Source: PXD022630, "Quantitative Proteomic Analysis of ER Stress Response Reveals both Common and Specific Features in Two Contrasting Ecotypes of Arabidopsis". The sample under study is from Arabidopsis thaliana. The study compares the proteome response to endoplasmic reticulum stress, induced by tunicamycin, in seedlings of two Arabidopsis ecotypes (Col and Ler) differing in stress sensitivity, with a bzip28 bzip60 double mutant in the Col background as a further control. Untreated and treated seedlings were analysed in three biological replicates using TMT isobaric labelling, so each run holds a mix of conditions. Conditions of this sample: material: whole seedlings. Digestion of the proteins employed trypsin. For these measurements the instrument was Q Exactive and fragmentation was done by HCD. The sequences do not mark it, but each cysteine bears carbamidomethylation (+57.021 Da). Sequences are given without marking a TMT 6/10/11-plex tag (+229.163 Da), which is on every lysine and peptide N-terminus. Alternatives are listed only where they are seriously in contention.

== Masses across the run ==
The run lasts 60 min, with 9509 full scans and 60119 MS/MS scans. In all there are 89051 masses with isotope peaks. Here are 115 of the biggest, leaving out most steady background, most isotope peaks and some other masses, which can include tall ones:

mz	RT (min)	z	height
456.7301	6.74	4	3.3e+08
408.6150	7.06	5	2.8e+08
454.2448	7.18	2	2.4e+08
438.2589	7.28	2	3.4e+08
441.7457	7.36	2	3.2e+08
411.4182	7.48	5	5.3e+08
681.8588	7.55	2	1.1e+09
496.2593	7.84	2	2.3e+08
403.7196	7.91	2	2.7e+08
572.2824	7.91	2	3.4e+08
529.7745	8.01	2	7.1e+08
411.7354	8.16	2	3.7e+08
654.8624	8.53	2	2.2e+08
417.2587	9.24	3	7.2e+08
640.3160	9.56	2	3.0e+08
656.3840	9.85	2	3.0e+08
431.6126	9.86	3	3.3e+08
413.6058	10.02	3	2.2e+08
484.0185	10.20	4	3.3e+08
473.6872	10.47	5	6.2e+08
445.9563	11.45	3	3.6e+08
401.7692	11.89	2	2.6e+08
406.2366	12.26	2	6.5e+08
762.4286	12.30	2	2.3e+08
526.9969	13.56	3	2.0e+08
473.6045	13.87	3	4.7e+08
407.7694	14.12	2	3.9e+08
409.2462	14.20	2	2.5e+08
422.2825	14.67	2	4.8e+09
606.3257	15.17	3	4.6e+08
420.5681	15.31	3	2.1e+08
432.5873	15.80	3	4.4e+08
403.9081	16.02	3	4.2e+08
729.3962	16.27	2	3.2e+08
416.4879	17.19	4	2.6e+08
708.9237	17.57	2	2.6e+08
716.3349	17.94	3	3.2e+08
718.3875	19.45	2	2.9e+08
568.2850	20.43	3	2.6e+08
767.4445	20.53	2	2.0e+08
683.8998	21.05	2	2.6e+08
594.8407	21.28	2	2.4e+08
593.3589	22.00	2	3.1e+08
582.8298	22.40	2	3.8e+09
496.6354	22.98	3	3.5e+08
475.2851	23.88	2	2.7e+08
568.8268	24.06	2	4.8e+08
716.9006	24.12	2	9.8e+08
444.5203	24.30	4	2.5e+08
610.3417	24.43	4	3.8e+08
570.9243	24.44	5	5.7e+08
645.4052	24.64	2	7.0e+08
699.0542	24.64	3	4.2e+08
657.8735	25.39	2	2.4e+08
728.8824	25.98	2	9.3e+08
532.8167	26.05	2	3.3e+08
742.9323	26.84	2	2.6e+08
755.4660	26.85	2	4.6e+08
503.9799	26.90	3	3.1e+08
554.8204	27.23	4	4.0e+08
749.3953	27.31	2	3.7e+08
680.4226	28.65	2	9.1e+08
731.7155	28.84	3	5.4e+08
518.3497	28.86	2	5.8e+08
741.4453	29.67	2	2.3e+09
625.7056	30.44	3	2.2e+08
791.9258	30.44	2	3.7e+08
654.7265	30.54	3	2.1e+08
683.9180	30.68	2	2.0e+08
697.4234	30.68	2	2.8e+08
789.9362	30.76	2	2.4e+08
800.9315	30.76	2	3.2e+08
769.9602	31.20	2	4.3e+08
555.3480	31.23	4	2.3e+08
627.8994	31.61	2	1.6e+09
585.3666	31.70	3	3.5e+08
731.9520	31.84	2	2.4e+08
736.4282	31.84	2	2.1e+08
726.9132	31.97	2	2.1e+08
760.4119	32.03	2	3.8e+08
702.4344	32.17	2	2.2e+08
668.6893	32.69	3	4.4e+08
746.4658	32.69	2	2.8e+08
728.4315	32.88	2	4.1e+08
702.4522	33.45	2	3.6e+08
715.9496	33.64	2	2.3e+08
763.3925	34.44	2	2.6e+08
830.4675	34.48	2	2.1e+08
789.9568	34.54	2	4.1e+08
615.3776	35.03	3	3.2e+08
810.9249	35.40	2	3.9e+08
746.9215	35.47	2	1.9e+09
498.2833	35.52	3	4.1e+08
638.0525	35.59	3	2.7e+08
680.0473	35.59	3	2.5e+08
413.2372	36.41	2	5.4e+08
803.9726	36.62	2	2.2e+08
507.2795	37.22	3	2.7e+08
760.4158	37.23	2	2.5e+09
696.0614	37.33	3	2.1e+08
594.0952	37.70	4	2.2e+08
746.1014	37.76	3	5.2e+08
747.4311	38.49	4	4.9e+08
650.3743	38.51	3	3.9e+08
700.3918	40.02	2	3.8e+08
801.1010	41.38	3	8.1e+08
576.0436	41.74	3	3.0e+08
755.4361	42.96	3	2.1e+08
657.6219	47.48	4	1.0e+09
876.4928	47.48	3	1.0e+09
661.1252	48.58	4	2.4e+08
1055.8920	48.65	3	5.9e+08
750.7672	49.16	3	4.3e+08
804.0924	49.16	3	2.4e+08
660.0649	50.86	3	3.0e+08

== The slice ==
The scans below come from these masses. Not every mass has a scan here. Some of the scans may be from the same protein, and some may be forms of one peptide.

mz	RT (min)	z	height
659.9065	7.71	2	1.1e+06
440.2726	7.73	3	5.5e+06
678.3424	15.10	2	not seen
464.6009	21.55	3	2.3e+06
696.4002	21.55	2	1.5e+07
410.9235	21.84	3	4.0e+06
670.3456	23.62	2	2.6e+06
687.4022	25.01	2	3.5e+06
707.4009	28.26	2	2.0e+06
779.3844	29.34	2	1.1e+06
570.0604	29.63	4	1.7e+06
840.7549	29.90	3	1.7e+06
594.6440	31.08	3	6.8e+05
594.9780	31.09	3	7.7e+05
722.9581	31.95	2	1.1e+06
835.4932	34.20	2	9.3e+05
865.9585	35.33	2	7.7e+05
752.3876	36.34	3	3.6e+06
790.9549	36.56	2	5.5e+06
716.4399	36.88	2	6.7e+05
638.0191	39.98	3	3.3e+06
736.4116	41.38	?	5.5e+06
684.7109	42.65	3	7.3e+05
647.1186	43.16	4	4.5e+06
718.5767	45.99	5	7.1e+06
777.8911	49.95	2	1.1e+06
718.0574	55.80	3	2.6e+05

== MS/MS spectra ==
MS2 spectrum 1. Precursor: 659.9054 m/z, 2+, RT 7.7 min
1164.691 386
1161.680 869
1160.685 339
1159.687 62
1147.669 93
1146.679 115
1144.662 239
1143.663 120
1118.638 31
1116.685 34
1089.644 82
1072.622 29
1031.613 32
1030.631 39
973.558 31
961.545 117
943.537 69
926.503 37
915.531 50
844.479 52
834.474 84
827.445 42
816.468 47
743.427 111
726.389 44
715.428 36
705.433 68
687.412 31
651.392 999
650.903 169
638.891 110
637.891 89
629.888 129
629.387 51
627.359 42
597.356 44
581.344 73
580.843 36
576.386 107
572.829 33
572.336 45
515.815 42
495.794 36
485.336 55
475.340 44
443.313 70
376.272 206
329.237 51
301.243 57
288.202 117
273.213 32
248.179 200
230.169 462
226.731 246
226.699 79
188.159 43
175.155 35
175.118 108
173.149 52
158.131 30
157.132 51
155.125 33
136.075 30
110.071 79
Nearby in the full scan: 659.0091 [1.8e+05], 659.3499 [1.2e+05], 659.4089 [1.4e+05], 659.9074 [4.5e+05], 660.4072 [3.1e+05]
Labelled peaks:
  376.272 y1 +K
  475.340 y2 +V
  576.386 y3 +T
  705.433 y4 +E
  834.474 y5 +E
  495.794 y6++ +R
  329.237 b1 +V
  485.336 b2 +R
  743.427 b4 +EE
  844.479 b5 +T
  943.537 b6 +V
  687.412 y4-H2O
  816.468 y5-H2O
  973.558 y6-NH3
  597.356 b3-NH3
  726.389 b4-NH3
  827.445 b5-NH3
  926.503 b6-NH3
  301.243 a1
  715.428 a4
  915.531 a6
  650.903 prec-H2O++
  651.392 prec-NH3++
  230.169 cleaved tag
Plausible peptides: {"VREETVK": "secure"}
Source protein: ATP-dependent Clp protease ATP-binding subunit CLPT2, chloroplastic (CLPT2, Q8GW78)

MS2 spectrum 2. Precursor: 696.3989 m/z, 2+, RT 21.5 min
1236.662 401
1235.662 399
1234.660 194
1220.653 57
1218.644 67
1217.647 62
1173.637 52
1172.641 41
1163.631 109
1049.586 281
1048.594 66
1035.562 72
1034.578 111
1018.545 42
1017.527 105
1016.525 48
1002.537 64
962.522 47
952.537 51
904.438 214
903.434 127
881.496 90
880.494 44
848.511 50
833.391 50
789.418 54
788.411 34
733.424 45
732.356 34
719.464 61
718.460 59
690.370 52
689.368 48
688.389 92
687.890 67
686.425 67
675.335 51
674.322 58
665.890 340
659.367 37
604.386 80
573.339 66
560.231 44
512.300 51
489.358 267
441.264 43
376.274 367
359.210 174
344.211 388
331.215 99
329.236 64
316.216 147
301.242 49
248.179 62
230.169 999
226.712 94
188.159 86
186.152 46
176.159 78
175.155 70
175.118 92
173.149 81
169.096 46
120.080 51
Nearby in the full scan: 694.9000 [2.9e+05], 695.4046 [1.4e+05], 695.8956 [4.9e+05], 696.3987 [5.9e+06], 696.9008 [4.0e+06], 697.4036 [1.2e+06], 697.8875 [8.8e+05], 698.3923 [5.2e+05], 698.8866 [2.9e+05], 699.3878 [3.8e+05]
Labelled peaks:
  376.274 y1 +K
  489.358 y2 +I
  604.386 y3 +D
  733.424 y4 +E
  880.494 y5 +F
  344.211 b1 +N
  441.264 b2 +P
  512.300 b3 +A
  659.367 b4 +F
  788.411 b5 +E
  903.434 b6 +D
  1016.525 b7 +I
  316.216 a1
  687.890 prec-NH3++
  560.231 int PAFED
  120.080 immonium F
  230.169 cleaved tag
  688.389 prec-NH3++ isotope
Plausible peptides: {"NPAFEDIK": "secure"}
Source protein: Carotene epsilon-monooxygenase, chloroplastic (CYP97C1, Q6TBX7)

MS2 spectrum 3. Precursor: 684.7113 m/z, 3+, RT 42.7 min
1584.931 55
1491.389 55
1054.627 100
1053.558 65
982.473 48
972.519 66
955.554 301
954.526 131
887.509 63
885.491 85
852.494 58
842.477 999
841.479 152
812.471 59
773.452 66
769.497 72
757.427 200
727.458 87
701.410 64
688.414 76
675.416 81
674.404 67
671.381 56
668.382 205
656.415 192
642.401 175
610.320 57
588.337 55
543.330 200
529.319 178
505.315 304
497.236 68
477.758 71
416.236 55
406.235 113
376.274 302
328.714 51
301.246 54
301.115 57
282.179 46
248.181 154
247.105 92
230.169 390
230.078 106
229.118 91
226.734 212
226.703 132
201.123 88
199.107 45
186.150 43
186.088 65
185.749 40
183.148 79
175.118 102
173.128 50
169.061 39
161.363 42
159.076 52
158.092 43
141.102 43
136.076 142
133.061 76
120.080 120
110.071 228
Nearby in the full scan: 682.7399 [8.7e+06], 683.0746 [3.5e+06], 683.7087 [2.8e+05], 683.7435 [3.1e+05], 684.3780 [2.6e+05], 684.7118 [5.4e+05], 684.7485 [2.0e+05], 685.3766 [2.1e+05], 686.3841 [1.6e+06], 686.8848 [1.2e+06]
Labelled peaks:
  376.274 y1 +K
  505.315 y2 +E
  668.382 y3 +Y
  852.494 y5 +AL
  416.236 b2 +DA
  529.319 b3 +L
  642.401 b4 +L
  757.427 b5 +D
  885.491 b6 +Q
  972.519 b7 +S
  136.076 immonium Y
  230.169 cleaved tag
Plausible peptides: {"DALLDQSLDALYEK": "secure"}
Source protein: Interferon-related developmental regulator family protein / IFRD protein family (SAT32, F4HUS5)

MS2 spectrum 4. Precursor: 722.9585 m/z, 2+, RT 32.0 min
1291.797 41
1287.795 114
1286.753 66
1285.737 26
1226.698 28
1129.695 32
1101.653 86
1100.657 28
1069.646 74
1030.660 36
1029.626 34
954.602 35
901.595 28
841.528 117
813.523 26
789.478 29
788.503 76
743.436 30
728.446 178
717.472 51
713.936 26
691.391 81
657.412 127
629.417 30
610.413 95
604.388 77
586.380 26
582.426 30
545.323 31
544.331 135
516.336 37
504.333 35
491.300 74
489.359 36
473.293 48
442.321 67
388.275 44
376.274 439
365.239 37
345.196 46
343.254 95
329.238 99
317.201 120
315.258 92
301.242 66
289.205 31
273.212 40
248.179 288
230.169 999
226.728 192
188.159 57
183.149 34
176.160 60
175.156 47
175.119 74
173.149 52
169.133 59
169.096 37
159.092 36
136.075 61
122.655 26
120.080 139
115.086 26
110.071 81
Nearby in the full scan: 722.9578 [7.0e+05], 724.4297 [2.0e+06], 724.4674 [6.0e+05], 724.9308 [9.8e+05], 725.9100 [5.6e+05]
Labelled peaks:
  376.274 y1 +K
  491.300 y2 +D
  604.388 y3 +I
  717.472 y4 +I
  788.503 y5 +A
  901.595 y6 +I
  1029.626 y8 +GA
  317.201 b1 +S
  473.293 b3 +VG
  544.331 b4 +A
  657.412 b5 +I
  728.446 b6 +A
  841.528 b7 +I
  954.602 b8 +I
  1069.646 b9 +D
  586.380 y3-H2O
  289.205 a1
  388.275 a2
  516.336 a4
  629.417 a5
  713.936 prec-H2O++
  230.169 cleaved tag
Plausible peptides: {"SVGAIAIIDK": "secure"}
Source protein: Subtilisin-like protease SBT4.12 (SBT4.12, Q8L7D2)

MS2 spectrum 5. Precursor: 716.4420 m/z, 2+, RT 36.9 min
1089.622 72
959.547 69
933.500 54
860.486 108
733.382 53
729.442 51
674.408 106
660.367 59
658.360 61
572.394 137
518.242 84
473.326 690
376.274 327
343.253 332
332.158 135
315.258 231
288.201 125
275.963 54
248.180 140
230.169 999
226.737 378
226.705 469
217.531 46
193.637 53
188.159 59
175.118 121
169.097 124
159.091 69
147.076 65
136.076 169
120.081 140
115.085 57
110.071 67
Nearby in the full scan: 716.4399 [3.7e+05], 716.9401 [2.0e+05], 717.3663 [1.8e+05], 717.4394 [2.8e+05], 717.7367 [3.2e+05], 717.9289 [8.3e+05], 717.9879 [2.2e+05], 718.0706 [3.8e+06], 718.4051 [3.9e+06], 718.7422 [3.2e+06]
Labelled peaks:
  376.274 y1 +K
  473.326 y2 +P
  572.394 y3 +V
  1089.622 y7
  343.253 b1 +L
  674.408 b4 +PAY
  860.486 b5 +W
  959.547 b6 +V
  315.258 a1
  169.097 int PA
  332.158 int PAY
  518.242 int PAYW
  136.076 immonium Y
  159.091 immonium W
  230.169 cleaved tag
Plausible peptides: {"LPAYWVPK": "secure"}
Source protein: Acetate/butyrate--CoA ligase AAE7, peroxisomal (AAE7, Q8VZF1)

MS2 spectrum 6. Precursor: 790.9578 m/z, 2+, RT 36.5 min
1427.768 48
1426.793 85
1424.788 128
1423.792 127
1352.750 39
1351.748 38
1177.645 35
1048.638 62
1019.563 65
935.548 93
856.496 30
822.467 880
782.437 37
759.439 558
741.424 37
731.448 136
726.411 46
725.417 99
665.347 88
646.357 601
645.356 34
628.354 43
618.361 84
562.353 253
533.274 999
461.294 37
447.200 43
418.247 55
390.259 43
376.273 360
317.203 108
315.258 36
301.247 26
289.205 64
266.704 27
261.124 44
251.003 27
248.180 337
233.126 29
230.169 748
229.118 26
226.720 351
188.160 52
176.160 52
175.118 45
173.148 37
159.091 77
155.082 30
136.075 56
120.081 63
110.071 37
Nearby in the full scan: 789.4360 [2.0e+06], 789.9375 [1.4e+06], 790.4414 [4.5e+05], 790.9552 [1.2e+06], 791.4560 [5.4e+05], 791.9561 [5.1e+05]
Labelled peaks:
  376.273 y1 +K
  562.353 y2 +W
  725.417 y3 +Y
  822.467 y4 +P
  935.548 y5 +L
  1048.638 y6 +L
  317.203 b1 +S
  418.247 b2 +T
  533.274 b3 +D
  646.357 b4 +L
  759.439 b5 +L
  856.496 b6 +P
  1019.563 b7 +Y
  628.354 b4-H2O
  741.424 b5-H2O
  289.205 a1
  618.361 a4
  731.448 a5
  782.437 prec-NH3++
  229.118 int DL
  233.126 int PY-CO
  261.124 int PY
  447.200 int PYW
  136.075 immonium Y
  159.091 immonium W
  230.169 cleaved tag
  726.411 y3 isotope
Plausible peptides: {"STDLLPYWK": "secure"}
Source protein: Carotene epsilon-monooxygenase, chloroplastic (CYP97C1, Q6TBX7)

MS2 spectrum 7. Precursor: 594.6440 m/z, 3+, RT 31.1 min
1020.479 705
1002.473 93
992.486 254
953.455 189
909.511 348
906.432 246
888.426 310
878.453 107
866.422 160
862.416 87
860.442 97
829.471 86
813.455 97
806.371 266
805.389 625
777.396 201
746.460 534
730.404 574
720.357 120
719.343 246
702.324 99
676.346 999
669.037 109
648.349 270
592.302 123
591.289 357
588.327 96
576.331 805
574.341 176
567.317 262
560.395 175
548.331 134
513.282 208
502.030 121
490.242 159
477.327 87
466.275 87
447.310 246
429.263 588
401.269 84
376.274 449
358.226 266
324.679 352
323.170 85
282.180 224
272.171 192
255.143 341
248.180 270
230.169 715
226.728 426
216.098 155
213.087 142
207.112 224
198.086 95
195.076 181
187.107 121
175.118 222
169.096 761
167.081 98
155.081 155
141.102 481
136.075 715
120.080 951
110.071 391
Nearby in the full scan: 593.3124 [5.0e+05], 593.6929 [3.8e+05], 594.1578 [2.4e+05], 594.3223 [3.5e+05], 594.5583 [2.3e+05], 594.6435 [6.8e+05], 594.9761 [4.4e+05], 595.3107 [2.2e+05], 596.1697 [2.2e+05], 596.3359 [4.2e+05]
Labelled peaks:
  175.118 y1 +R
  272.171 y2 +P
  490.242 y4 +SM
  591.289 y5 +T
  719.343 y6 +Q
  866.422 y7 +F
  953.455 y8 +S
  358.226 b1 +Q
  429.263 b2 +A
  576.331 b3 +F
  730.404 b5 +PG
  829.471 b6 +V
  255.143 y2-NH3
  702.324 y6-NH3
  401.269 a2
  548.331 a3
  120.080 immonium F
  230.169 cleaved tag
  592.302 y5 isotope
  720.357 y6 isotope
Plausible peptides: {"QAFPGVSFQTSMPR": "secure"}
Source protein: Ubiquitin-like domain-containing protein (Q9FH07)

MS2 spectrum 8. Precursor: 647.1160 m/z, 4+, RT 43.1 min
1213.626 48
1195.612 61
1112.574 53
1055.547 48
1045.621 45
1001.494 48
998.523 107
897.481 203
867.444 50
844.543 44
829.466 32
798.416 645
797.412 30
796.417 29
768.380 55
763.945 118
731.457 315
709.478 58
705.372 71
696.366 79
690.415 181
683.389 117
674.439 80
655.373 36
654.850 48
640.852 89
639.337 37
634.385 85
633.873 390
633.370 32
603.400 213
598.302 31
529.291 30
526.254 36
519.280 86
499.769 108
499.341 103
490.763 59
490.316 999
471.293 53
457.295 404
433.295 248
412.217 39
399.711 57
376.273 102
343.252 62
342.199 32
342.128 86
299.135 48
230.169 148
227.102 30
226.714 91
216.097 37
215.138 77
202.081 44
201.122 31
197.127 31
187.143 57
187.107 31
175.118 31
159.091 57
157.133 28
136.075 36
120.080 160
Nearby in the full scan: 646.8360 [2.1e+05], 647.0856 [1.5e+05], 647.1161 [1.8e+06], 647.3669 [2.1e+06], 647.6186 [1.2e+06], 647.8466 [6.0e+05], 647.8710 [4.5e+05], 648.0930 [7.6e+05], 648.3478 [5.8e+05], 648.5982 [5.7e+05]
Labelled peaks:
  376.273 y1 +K
  433.295 y2 +G
  490.316 y3 +G
  603.400 y4 +I
  674.439 y5 +A
  731.457 y6 +G
  844.543 y7 +I
  1045.621 y9 +SN
  343.252 b1 +L
  457.295 b2 +N
  683.389 b4 +PE
  798.416 b5 +D
  897.481 b6 +V
  998.523 b7 +T
  1055.547 b8 +G
  1112.574 b9 +G
  1213.626 b10 +T
  1195.612 b10-H2O
  187.143 int TI-CO
  197.127 int TI-H2O
  201.122 int VT
  202.081 int SN
  215.138 int TI
  216.097 int TGG
  227.102 int PE
  342.128 int PED
  230.169 cleaved tag
Plausible peptides: {"LNPEDVTGGTITLSNIGAIGGK": "secure"}
Source protein: Lipoamide acyltransferase component of branched-chain alpha-keto acid dehydrogenase complex, mitochondrial (BCE2, Q9M7Z1)

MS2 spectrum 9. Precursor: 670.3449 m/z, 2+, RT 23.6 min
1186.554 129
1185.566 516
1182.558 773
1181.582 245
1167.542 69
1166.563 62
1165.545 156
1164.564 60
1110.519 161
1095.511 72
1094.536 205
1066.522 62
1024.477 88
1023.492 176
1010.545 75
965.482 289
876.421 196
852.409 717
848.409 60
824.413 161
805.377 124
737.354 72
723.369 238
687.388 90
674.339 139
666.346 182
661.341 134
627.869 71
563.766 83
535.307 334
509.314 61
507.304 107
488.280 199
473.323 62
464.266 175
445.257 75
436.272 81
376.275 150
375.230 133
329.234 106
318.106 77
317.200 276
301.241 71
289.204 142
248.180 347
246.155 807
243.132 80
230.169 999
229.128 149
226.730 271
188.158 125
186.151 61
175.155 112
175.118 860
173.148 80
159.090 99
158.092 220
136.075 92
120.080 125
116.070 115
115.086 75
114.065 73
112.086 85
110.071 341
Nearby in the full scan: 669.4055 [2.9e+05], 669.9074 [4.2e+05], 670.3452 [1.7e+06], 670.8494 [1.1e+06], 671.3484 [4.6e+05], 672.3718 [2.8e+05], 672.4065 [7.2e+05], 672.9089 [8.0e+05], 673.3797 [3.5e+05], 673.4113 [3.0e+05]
Labelled peaks:
  175.118 y1 +R
  246.155 y2 +A
  488.280 y4 +LE
  674.339 y6 +GE
  805.377 y7 +M
  876.421 y8 +A
  1023.492 y9 +F
  317.200 b1 +S
  464.266 b2 +F
  535.307 b3 +A
  666.346 b4 +M
  723.369 b5 +G
  852.409 b6 +E
  965.482 b7 +L
  1094.536 b8 +E
  158.092 y1-NH3
  229.128 y2-NH3
  289.204 a1
  436.272 a2
  507.304 a3
  824.413 a6
  661.341 prec-H2O++
  243.132 int EL
  318.106 int MGE
  112.086 immonium R-NH3
  120.080 immonium F
  230.169 cleaved tag
Plausible peptides: {"SFAMGELEAR": "secure"}
Source protein: ATP-dependent Clp protease ATP-binding subunit CLPT2, chloroplastic (CLPT2, Q8GW78)

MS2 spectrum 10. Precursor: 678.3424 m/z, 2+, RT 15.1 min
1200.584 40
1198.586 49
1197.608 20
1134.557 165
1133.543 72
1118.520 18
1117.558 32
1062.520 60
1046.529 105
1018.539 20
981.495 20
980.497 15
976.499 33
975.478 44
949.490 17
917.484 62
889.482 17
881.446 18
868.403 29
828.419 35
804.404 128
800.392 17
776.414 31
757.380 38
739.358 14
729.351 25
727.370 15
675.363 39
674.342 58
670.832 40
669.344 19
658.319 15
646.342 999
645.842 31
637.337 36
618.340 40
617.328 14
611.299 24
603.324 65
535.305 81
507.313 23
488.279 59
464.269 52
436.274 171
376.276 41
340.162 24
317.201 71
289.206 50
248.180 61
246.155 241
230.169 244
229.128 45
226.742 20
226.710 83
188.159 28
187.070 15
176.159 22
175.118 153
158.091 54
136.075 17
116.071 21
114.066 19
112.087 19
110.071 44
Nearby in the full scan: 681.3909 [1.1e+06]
Compared with scan 9, this peptide measures about 15.99 Da heavier. The peaks in common include scan 9's b1, b2, b3, y1, y2, y4 and y6. Moved by the same mass: that scan's b5 to 739.358, b6 to 868.403, b7 to 981.495.
Labelled peaks:
  175.118 y1 +R
  246.155 y2 +A
  488.279 y4 +LE
  617.328 y5 +E
  674.342 y6 +G
  317.201 b1 +S
  464.269 b2 +F
  535.305 b3 +A
  739.358 b5 +M[Oxidation]G
  868.403 b6 +E
  981.495 b7 +L
  158.091 y1-NH3
  229.128 y2-NH3
  757.380 y7-CH4SO
  828.419 y8-CH4SO
  975.478 y9-CH4SO
  618.340 b4-CH4SO
  675.363 b5-CH4SO
  804.404 b6-CH4SO
  917.484 b7-CH4SO
  1046.529 b8-CH4SO
  1117.558 b9-CH4SO
  289.206 a1
  436.274 a2
  507.313 a3
  646.342 prec-CH4SO++
  669.344 prec-H2O++
  112.087 immonium R-NH3
  230.169 cleaved tag
Plausible peptides: {"SFAM[Oxidation]GELEAR": "secure"}
Source protein: ATP-dependent Clp protease ATP-binding subunit CLPT2, chloroplastic (CLPT2, Q8GW78)

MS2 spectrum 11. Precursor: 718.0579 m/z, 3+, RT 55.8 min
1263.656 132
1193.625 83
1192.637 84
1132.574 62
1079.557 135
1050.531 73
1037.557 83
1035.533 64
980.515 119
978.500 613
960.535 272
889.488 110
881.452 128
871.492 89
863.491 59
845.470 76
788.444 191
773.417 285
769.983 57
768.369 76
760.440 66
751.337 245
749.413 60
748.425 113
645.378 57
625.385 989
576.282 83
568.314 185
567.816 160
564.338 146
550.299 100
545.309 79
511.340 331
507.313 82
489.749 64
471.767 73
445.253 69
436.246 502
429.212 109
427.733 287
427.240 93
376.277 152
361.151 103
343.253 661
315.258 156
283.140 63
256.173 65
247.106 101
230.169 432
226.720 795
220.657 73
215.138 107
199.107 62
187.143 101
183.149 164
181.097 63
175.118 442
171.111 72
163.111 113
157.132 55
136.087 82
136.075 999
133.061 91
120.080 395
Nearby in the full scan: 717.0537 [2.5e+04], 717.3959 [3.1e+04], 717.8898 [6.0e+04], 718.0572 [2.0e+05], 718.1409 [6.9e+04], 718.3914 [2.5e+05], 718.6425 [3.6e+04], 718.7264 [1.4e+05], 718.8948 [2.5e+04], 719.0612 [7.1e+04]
Labelled peaks:
  175.118 y1 +R
  550.299 y4 +FLD
  768.369 y5 +W[Dioxidation]
  881.452 y6 +L
  978.500 y7 +P
  489.749 y7++
  1079.557 y8 +T
  1192.637 y9 +L
  1263.656 y10 +A
  343.253 b1 +I
  511.340 b3 +PA
  625.385 b4 +N
  788.444 b5 +Y
  889.488 b6 +T
  960.535 b7 +A
  751.337 y5-NH3
  871.492 b6-H2O
  315.258 a1
  171.111 int TP-CO
  181.097 int TP-H2O
  187.143 int LT-CO
  199.107 int TP
  215.138 int LT
  283.140 int PAN
  429.212 int PLW[Dioxidation]
  576.282 int PLW[Dioxidation]F
  120.080 immonium F
  136.075 immonium Y
  230.169 cleaved tag
  1193.625 y9 isotope
Plausible peptides: {"IPANYTALTPLW[Dioxidation]FLDR": "probable"}
Source protein: Acetate/butyrate--CoA ligase AAE7, peroxisomal (AAE7, Q8VZF1)

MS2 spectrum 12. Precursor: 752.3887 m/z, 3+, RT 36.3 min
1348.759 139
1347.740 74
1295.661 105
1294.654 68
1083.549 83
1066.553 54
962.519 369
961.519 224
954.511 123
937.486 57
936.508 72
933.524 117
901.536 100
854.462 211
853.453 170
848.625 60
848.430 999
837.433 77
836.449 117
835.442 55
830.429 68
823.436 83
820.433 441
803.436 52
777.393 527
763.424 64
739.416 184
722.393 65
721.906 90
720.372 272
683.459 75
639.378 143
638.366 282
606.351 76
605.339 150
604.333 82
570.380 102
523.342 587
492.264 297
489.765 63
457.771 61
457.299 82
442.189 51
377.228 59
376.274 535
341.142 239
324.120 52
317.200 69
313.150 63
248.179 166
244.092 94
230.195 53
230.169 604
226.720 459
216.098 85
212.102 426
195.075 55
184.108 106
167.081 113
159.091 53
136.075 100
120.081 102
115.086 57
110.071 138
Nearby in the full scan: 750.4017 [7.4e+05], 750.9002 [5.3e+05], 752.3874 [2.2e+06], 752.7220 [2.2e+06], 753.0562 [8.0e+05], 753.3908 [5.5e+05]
Labelled peaks:
  376.274 y1 +K
  523.342 y2 +F
  638.366 y3 +D
  739.416 y4 +T
  853.453 y5 +N
  954.511 y6 +T
  1083.549 y7 +E
  1294.654 y9 +PN
  492.264 b2 +FD
  605.339 b3 +I
  720.372 b4 +D
  777.393 b5 +G
  848.430 b6 +A
  961.519 b7 +I
  722.393 y4-NH3
  835.442 y5-H2O
  937.486 y6-NH3
  830.429 b6-H2O
  820.433 a6
  933.524 a7
  184.108 int PN-CO
  212.102 int PN
  216.098 int TN
  244.092 int NE
  341.142 int PNE
  442.189 int PNET
  120.081 immonium F
  230.169 cleaved tag
  606.351 b3 isotope
  639.378 y3 isotope
  1295.661 y9 isotope
Plausible peptides: {"FDIDGAIPNETNTDFK": "secure"}
Source protein: Carotene epsilon-monooxygenase, chloroplastic (CYP97C1, Q6TBX7)

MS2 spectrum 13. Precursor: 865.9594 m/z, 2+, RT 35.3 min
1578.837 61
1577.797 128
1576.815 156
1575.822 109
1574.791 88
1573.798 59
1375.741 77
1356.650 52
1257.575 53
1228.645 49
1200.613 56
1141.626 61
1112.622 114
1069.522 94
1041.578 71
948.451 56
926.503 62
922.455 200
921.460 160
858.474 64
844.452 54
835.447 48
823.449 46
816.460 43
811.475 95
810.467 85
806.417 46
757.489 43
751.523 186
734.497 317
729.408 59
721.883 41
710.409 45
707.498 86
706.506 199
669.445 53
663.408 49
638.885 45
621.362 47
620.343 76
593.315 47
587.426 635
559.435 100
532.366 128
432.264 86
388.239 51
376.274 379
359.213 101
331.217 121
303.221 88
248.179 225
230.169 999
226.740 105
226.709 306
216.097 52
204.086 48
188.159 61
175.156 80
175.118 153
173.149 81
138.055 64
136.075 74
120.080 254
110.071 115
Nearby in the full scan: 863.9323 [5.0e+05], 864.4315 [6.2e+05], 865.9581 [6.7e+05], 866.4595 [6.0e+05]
Labelled peaks:
  376.274 y1 +K
  532.366 y3 +GV
  663.408 y4 +M
  810.467 y5 +F
  331.217 b1 +T
  432.264 b2 +T
  620.343 b4 +TS
  806.417 b5 +W
  921.460 b6 +D
  303.221 a1
  120.080 immonium F
  230.169 cleaved tag
Plausible peptides: {"TTTSWDFMGVK": "secure"}
Source protein: Subtilisin-like protease SBT4.12 (SBT4.12, Q8L7D2)

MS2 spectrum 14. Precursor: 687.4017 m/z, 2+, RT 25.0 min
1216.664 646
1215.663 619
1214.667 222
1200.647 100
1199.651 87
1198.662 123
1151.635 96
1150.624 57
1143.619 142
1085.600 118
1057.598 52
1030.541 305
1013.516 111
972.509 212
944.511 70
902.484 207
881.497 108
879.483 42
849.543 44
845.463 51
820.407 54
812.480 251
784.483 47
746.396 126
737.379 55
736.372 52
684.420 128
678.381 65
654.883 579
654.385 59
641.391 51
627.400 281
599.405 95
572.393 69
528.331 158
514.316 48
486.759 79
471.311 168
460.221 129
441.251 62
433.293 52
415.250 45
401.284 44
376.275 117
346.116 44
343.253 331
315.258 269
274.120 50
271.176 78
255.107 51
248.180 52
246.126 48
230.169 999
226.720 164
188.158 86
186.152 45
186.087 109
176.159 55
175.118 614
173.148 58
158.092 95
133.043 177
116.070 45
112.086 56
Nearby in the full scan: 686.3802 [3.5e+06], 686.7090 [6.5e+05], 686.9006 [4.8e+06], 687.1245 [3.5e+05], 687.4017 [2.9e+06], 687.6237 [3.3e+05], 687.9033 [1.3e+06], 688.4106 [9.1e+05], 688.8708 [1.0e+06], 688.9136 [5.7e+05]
Labelled peaks:
  175.118 y1 +R
  401.284 y3 +LI
  746.396 y6 +GQC
  845.463 y7 +V
  902.484 y8 +G
  1030.541 y9 +Q
  343.253 b1 +L
  471.311 b2 +Q
  528.331 b3 +G
  627.400 b4 +V
  684.420 b5 +G
  812.480 b6 +Q
  972.509 b7 +C
  1085.600 b8 +L
  158.092 y1-NH3
  271.176 y2-NH3
  1013.516 y9-NH3
  315.258 a1
  599.405 a4
  784.483 a6
  944.511 a7
  1057.598 a8
  678.381 prec-NH3++
  346.116 int GQC
  112.086 immonium R-NH3
  133.043 immonium C(cam)
  230.169 cleaved tag
Plausible peptides: {"LQGVGQCLIR selected as M+1": "secure"}
Source protein: 3-hydroxyisobutyryl-CoA hydrolase 1 (CHY1, Q9LKJ1) (or a close relative)

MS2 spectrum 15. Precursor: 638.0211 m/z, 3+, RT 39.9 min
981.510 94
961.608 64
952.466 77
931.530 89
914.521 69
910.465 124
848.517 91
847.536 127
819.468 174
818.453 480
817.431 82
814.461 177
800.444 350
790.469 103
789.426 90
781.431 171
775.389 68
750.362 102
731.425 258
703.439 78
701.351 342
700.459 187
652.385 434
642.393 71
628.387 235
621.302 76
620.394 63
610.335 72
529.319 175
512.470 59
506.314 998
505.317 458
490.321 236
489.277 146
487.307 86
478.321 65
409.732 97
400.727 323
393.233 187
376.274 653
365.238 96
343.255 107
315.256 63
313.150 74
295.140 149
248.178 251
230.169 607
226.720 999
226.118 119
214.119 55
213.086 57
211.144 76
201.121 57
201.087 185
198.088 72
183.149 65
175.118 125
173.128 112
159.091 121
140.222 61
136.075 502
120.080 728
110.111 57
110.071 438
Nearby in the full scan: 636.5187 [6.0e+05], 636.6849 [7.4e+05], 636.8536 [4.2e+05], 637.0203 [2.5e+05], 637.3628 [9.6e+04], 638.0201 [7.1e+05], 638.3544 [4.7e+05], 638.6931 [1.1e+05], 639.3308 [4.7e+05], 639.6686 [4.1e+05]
Labelled peaks:
  376.274 y1 +K
  505.317 y2 +E
  652.385 y3 +F
  781.431 y4 +E
  910.465 y5 +E
  981.510 y6 +A
  393.233 b1 +Y
  506.314 b2 +L
  731.425 b4 +PQ
  818.453 b5 +S
  931.530 b6 +I
  487.307 y2-H2O
  800.444 b5-H2O
  914.521 b6-NH3
  365.238 a1
  478.321 a2
  703.439 a4
  790.469 a5
  173.128 int SI-CO
  183.149 int LP-CO
  201.087 int AE
  201.121 int SI
  211.144 int LP
  226.118 int PQ
  295.140 int PQS-H2O
  313.150 int PQS
  120.080 immonium F
  136.075 immonium Y
  230.169 cleaved tag
  819.468 b5 isotope
Plausible peptides: {"YLPQSIAEEFEK": "probable"}
Source protein: hypothetical protein (At1g52510, A0A178W824)

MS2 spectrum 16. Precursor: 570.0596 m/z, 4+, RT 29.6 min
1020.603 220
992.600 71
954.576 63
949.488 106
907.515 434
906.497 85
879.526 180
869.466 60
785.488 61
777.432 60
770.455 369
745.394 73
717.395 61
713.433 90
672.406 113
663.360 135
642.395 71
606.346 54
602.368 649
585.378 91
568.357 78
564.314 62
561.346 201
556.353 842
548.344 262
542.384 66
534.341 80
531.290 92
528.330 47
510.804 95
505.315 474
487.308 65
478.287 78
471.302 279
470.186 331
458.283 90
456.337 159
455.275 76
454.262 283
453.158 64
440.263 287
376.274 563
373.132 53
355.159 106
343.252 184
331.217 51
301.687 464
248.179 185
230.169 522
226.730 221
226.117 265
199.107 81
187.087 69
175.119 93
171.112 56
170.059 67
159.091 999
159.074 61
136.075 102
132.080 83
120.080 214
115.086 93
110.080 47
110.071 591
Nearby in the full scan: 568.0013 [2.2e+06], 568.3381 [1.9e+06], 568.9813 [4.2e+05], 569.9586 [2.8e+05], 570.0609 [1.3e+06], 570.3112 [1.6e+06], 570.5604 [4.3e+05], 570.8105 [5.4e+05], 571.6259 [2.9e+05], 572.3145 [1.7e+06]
Labelled peaks:
  376.274 y1 +K
  505.315 y2 +E
  602.368 y3 +P
  301.687 y3++
  343.252 b1 +L
  456.337 b2 +I
  585.378 b3 +E
  642.395 b4 +G
  713.433 b5 +A
  770.455 b6 +G
  907.515 b7 +H
  454.262 b7++
  1020.603 b8 +L
  510.804 b8++
  745.394 b12++
  487.308 y2-H2O
  879.526 a7
  992.600 a8
  226.117 int PQ
  355.159 int PQE
  373.132 int QED
  470.186 int PQED
  110.071 immonium H
  159.091 immonium W
  230.169 cleaved tag
Plausible peptides: {"LIEGAGHLPQEDWPEK": "secure"}
Source protein: hypothetical protein (At1g52510, A0A178W824)

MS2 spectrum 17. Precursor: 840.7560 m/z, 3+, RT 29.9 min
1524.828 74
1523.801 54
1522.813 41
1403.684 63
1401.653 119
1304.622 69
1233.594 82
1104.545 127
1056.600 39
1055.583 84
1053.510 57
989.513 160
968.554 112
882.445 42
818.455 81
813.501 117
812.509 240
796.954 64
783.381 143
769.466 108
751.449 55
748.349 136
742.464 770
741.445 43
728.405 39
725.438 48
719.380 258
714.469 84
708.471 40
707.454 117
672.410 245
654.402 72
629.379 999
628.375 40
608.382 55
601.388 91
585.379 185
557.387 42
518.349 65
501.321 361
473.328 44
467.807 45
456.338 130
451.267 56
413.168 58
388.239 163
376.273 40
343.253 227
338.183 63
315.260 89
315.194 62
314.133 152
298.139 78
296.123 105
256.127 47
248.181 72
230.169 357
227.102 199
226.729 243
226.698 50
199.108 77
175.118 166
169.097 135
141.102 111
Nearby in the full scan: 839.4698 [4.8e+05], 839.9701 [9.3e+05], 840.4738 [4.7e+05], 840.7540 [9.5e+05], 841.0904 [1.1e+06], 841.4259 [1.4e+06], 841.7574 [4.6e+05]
Labelled peaks:
  175.118 y1 +R
  338.183 y2 +Y
  451.267 y3 +L
  783.381 y6 +GQM[Oxidation]
  882.445 y7 +V
  1053.510 y9 +GN
  388.239 b2 +SA
  501.321 b3 +I
  629.379 b4 +Q
  742.464 b5 +L
  968.554 b7 +PE
  1055.583 b8 +S
  719.380 y6-CH4SO
  818.455 y7-CH4SO
  989.513 y9-CH4SO
  1104.545 y10-CH4SO
  1233.594 y11-CH4SO
  1304.622 y12-CH4SO
  1401.653 y13-CH4SO
  725.438 b5-NH3
  473.328 a3
  601.388 a4
  714.469 a5
  256.127 int SPA
  296.123 int PES-H2O
  298.139 int PAE
  314.133 int PES
  413.168 int PAED
  230.169 cleaved tag
  1056.600 b8 isotope
Plausible peptides: {"SAIQLPESPAEDGNVGQM[Oxidation]LYR": "secure"}
Source protein: hypothetical protein (At1g52510, A0A178W824)

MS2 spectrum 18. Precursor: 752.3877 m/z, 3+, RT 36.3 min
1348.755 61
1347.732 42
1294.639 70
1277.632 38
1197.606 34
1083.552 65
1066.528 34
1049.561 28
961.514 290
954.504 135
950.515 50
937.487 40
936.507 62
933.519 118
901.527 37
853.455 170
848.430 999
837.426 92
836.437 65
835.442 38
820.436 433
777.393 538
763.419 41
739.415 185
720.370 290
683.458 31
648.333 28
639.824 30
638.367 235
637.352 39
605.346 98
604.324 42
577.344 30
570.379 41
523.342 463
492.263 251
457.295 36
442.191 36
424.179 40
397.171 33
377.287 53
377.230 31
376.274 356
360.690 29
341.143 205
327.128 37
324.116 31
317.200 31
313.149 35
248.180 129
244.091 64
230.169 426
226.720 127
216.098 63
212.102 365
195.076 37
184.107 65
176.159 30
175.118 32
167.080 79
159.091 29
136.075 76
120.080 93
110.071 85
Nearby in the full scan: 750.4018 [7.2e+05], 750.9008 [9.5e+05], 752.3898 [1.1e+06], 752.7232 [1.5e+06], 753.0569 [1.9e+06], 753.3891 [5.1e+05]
The same precursor as scan 12 and at about the same time. The peaks in common include scan 12's y1, y2, y3, y4, y5, y6, y7 and y9.
Labelled peaks:
  376.274 y1 +K
  523.342 y2 +F
  638.367 y3 +D
  739.415 y4 +T
  853.455 y5 +N
  954.504 y6 +T
  1083.552 y7 +E
  1294.639 y9 +PN
  492.263 b2 +FD
  605.346 b3 +I
  720.370 b4 +D
  777.393 b5 +G
  848.430 b6 +A
  961.514 b7 +I
  835.442 y5-H2O
  836.437 y5-NH3
  1066.528 y7-NH3
  820.436 a6
  933.519 a7
  184.107 int PN-CO
  212.102 int PN
  216.098 int TN
  244.091 int NE
  341.143 int PNE
  442.191 int PNET
  120.080 immonium F
  230.169 cleaved tag
Plausible peptides: {"FDIDGAIPNETNTDFK": "secure"}
Source protein: Carotene epsilon-monooxygenase, chloroplastic (CYP97C1, Q6TBX7)

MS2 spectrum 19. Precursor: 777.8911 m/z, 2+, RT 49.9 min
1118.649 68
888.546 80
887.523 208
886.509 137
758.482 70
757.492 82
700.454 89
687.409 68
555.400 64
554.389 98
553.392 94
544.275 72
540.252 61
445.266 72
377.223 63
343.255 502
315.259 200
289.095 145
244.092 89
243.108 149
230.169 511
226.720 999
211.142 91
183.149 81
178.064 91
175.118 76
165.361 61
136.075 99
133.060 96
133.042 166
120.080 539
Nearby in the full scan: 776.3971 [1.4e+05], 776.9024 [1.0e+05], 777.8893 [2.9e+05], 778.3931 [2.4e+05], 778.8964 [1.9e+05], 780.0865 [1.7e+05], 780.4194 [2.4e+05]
Labelled peaks:
  133.060 y1 +N
  343.255 b1 +I
  553.392 b3 +PL
  700.454 b4 +F
  757.492 b5 +G
  886.509 b6 +E
  243.108 y2-H2O
  244.092 y2-NH3
  315.259 a1
  544.275 int PLFGE
  120.080 immonium F
  133.042 immonium C(cam)
  230.169 cleaved tag
Plausible peptides: {"IPLFGEFTCQN": "secure"}
Source protein: hypothetical protein (At1g52510, A0A178W824)

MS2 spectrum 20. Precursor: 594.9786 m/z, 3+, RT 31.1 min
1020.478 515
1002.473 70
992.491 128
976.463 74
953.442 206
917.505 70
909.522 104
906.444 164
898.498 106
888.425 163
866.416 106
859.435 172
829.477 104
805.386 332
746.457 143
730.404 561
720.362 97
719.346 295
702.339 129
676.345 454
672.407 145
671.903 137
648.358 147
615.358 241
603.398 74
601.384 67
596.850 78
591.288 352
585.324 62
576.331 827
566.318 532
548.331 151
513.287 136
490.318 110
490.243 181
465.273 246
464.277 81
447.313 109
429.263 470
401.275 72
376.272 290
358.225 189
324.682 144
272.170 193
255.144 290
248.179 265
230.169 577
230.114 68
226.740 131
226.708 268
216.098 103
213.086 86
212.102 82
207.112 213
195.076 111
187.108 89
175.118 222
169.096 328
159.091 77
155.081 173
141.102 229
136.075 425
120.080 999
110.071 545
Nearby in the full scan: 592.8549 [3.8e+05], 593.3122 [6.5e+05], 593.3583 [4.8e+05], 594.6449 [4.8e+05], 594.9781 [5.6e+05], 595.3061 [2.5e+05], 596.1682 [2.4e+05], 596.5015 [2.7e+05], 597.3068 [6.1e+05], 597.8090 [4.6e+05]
Labelled peaks:
  175.118 y1 +R
  272.170 y2 +P
  490.243 y4 +SM
  591.288 y5 +T
  719.346 y6 +Q
  866.416 y7 +F
  953.442 y8 +S
  358.225 b1 +Q
  429.263 b2 +A
  576.331 b3 +F
  730.404 b5 +PG
  829.477 b6 +V
  255.144 y2-NH3
  898.498 b7-H2O
  548.331 a3
  120.080 immonium F
  230.169 cleaved tag
  720.362 y6 isotope
Plausible peptides: {"QAFPGVSFQTSMPR selected as M+1": "secure"}
Source protein: Ubiquitin-like domain-containing protein (Q9FH07)

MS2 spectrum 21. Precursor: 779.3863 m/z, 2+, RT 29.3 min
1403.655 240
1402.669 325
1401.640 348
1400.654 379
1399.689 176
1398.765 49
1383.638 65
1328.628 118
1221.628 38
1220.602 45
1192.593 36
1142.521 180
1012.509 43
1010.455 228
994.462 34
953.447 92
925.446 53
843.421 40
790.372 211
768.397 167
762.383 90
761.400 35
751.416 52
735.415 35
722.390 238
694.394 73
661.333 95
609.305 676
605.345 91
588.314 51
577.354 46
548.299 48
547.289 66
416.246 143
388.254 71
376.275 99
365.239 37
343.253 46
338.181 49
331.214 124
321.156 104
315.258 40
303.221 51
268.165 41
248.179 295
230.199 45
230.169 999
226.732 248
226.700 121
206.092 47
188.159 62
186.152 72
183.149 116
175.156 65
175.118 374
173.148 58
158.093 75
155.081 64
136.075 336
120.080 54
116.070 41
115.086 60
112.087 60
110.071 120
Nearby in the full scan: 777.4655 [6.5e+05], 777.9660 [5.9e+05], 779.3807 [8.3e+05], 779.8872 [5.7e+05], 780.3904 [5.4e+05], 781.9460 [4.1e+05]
Labelled peaks:
  175.118 y1 +R
  338.181 y2 +Y
  605.345 y5 +GPI
  768.397 y6 +Y
  1142.521 y9 +MNE
  416.246 b1 +W
  547.289 b2 +M
  661.333 b3 +N
  790.372 b4 +E
  953.447 b5 +Y
  1010.455 b6 +G
  1220.602 b8 +PI
  1383.638 b9 +Y
  158.093 y1-NH3
  321.156 y2-NH3
  588.314 y5-NH3
  994.462 y8-NH3
  388.254 a1
  762.383 a4
  925.446 a5
  1192.593 a8
  268.165 int GPI
  112.087 immonium R-NH3
  136.075 immonium Y
  230.169 cleaved tag
  548.299 b2 isotope
Plausible peptides: {"WMNEYGPIYR": "secure"}
Source protein: Carotene epsilon-monooxygenase, chloroplastic (CYP97C1, Q6TBX7)

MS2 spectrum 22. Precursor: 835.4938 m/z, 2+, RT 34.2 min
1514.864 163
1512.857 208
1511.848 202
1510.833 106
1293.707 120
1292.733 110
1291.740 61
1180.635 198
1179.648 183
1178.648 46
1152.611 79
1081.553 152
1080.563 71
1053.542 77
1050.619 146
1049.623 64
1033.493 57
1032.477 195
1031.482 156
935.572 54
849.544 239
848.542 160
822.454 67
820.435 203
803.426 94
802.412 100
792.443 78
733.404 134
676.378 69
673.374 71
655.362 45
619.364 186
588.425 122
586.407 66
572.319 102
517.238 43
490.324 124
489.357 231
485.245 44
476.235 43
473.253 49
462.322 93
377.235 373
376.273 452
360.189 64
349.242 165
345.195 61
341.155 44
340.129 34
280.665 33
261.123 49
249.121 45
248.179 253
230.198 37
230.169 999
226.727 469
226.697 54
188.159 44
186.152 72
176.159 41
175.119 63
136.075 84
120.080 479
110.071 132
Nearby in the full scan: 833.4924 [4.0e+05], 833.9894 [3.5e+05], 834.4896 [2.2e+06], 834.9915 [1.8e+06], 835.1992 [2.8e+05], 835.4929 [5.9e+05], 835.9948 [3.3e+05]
Labelled peaks:
  376.273 y1 +K
  489.357 y2 +L
  588.425 y3 +V
  848.542 y5 +PY
  935.572 y6 +S
  1049.623 y8 +GG
  1178.648 y9 +E
  1291.740 y10 +I
  377.235 b1 +F
  490.324 b2 +I
  619.364 b3 +E
  676.378 b4 +G
  733.404 b5 +G
  820.435 b6 +S
  1080.563 b8 +PY
  349.242 a1
  462.322 a2
  792.443 a6
  261.123 int PY
  360.189 int PYV
  120.080 immonium F
  136.075 immonium Y
  230.169 cleaved tag
  849.544 y5 isotope
  1050.619 y8 isotope
  1081.553 b8 isotope
  1179.648 y9 isotope
  1180.635 y9 2nd isotope
  1292.733 y10 isotope
Plausible peptides: {"FIEGGSPYVLK selected as M+2": "secure"}
Source protein: hypothetical protein (At1g52510, A0A178W824)

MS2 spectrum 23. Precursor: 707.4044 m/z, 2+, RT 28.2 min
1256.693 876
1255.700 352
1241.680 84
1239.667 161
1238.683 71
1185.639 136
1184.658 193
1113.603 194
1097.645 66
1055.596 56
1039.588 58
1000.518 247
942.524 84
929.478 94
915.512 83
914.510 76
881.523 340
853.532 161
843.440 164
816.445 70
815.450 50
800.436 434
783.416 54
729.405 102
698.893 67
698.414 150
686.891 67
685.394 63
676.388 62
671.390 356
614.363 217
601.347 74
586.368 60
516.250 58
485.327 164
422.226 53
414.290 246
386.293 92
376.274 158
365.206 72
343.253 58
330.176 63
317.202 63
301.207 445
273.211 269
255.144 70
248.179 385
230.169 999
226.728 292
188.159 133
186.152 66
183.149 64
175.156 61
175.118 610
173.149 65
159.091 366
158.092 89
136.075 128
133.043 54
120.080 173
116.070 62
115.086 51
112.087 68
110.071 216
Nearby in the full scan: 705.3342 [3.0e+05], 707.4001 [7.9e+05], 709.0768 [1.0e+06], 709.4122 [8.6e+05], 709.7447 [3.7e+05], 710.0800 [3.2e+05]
Labelled peaks:
  175.118 y1 +R
  800.436 y7
  929.478 y8 +E
  1000.518 y9 +A
  1113.603 y10 +I
  301.207 b1 +A
  414.290 b2 +I
  485.327 b3 +A
  614.363 b4 +E
  671.390 b5 +G
  881.523 b7 +PL
  158.092 y1-NH3
  330.176 y3-NH3
  516.250 y4-NH3
  783.416 y7-NH3
  273.211 a1
  386.293 a2
  586.368 a4
  853.532 a7
  698.893 prec-NH3++
  112.087 immonium R-NH3
  159.091 immonium W
  230.169 cleaved tag
Plausible peptides: {"AIAEGPLWTAR": "secure"}
Source protein: Carotene epsilon-monooxygenase, chloroplastic (CYP97C1, Q6TBX7)

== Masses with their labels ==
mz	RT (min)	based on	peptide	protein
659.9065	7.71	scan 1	VREETVK	CLPT2
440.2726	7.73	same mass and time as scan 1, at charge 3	VREETVK	CLPT2
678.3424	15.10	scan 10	SFAM[Oxidation]GELEAR	CLPT2
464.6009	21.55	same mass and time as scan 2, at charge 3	NPAFEDIK	CYP97C1
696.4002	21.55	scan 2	NPAFEDIK	CYP97C1
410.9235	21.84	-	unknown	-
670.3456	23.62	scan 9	SFAMGELEAR	CLPT2
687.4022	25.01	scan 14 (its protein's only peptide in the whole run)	LQGVGQCLIR selected as M+1	CHY1 (or a close relative) (rests on one peptide)
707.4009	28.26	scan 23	AIAEGPLWTAR	CYP97C1
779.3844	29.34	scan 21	WMNEYGPIYR	CYP97C1
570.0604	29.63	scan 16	LIEGAGHLPQEDWPEK	hypothetical protein (A0A178W824)
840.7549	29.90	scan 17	SAIQLPESPAEDGNVGQM[Oxidation]LYR	hypothetical protein (A0A178W824)
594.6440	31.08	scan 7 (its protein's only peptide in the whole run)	QAFPGVSFQTSMPR	Ubiquitin-like domain-containing protein (Q9FH07) (rests on one peptide)
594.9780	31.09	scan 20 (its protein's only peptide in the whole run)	QAFPGVSFQTSMPR selected as M+1	Ubiquitin-like domain-containing protein (Q9FH07) (rests on one peptide)
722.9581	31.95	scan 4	SVGAIAIIDK	SBT4.12
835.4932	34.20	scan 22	FIEGGSPYVLK selected as M+2	hypothetical protein (A0A178W824)
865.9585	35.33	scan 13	TTTSWDFMGVK	SBT4.12
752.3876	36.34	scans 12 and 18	FDIDGAIPNETNTDFK	CYP97C1
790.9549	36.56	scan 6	STDLLPYWK	CYP97C1
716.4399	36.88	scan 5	LPAYWVPK	AAE7
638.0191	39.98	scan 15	YLPQSIAEEFEK	hypothetical protein (A0A178W824)
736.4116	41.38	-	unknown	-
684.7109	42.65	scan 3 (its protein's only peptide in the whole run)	DALLDQSLDALYEK	SAT32 (rests on one peptide)
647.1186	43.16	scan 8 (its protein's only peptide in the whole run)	LNPEDVTGGTITLSNIGAIGGK	BCE2 (rests on one peptide)
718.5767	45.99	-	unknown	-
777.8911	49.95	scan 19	IPLFGEFTCQN	hypothetical protein (A0A178W824)
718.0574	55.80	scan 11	IPANYTALTPLW[Dioxidation]FLDR	AAE7

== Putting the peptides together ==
- Scans 1, 9 and 10: 2 peptides of ATP-dependent Clp protease ATP-binding subunit CLPT2, chloroplastic (CLPT2, Q8GW78). These scans cover residues 101-110 and 148-154 of its 241 residues.
- Scans 2, 6, 12, 18, 21 and 23: 5 peptides of Carotene epsilon-monooxygenase, chloroplastic (CYP97C1, Q6TBX7). These scans cover residues 104-113, 158-168, 257-265, 385-392 and 461-476 of its 539 residues.
- Scans 4 and 13: 2 peptides of Subtilisin-like protease SBT4.12 (SBT4.12, Q8L7D2). These scans cover residues 111-121 and 403-412 of its 736 residues.
- Scans 5 and 11: 2 peptides of Acetate/butyrate--CoA ligase AAE7, peroxisomal (AAE7, Q8VZF1). These scans cover residues 15-30 and 527-534 of its 569 residues.
- Scans 15, 16, 17, 19 and 22: 5 peptides of hypothetical protein (At1g52510, A0A178W824). These scans cover residues 74-94, 248-258, 265-275, 335-346 and 356-371 of its 380 residues.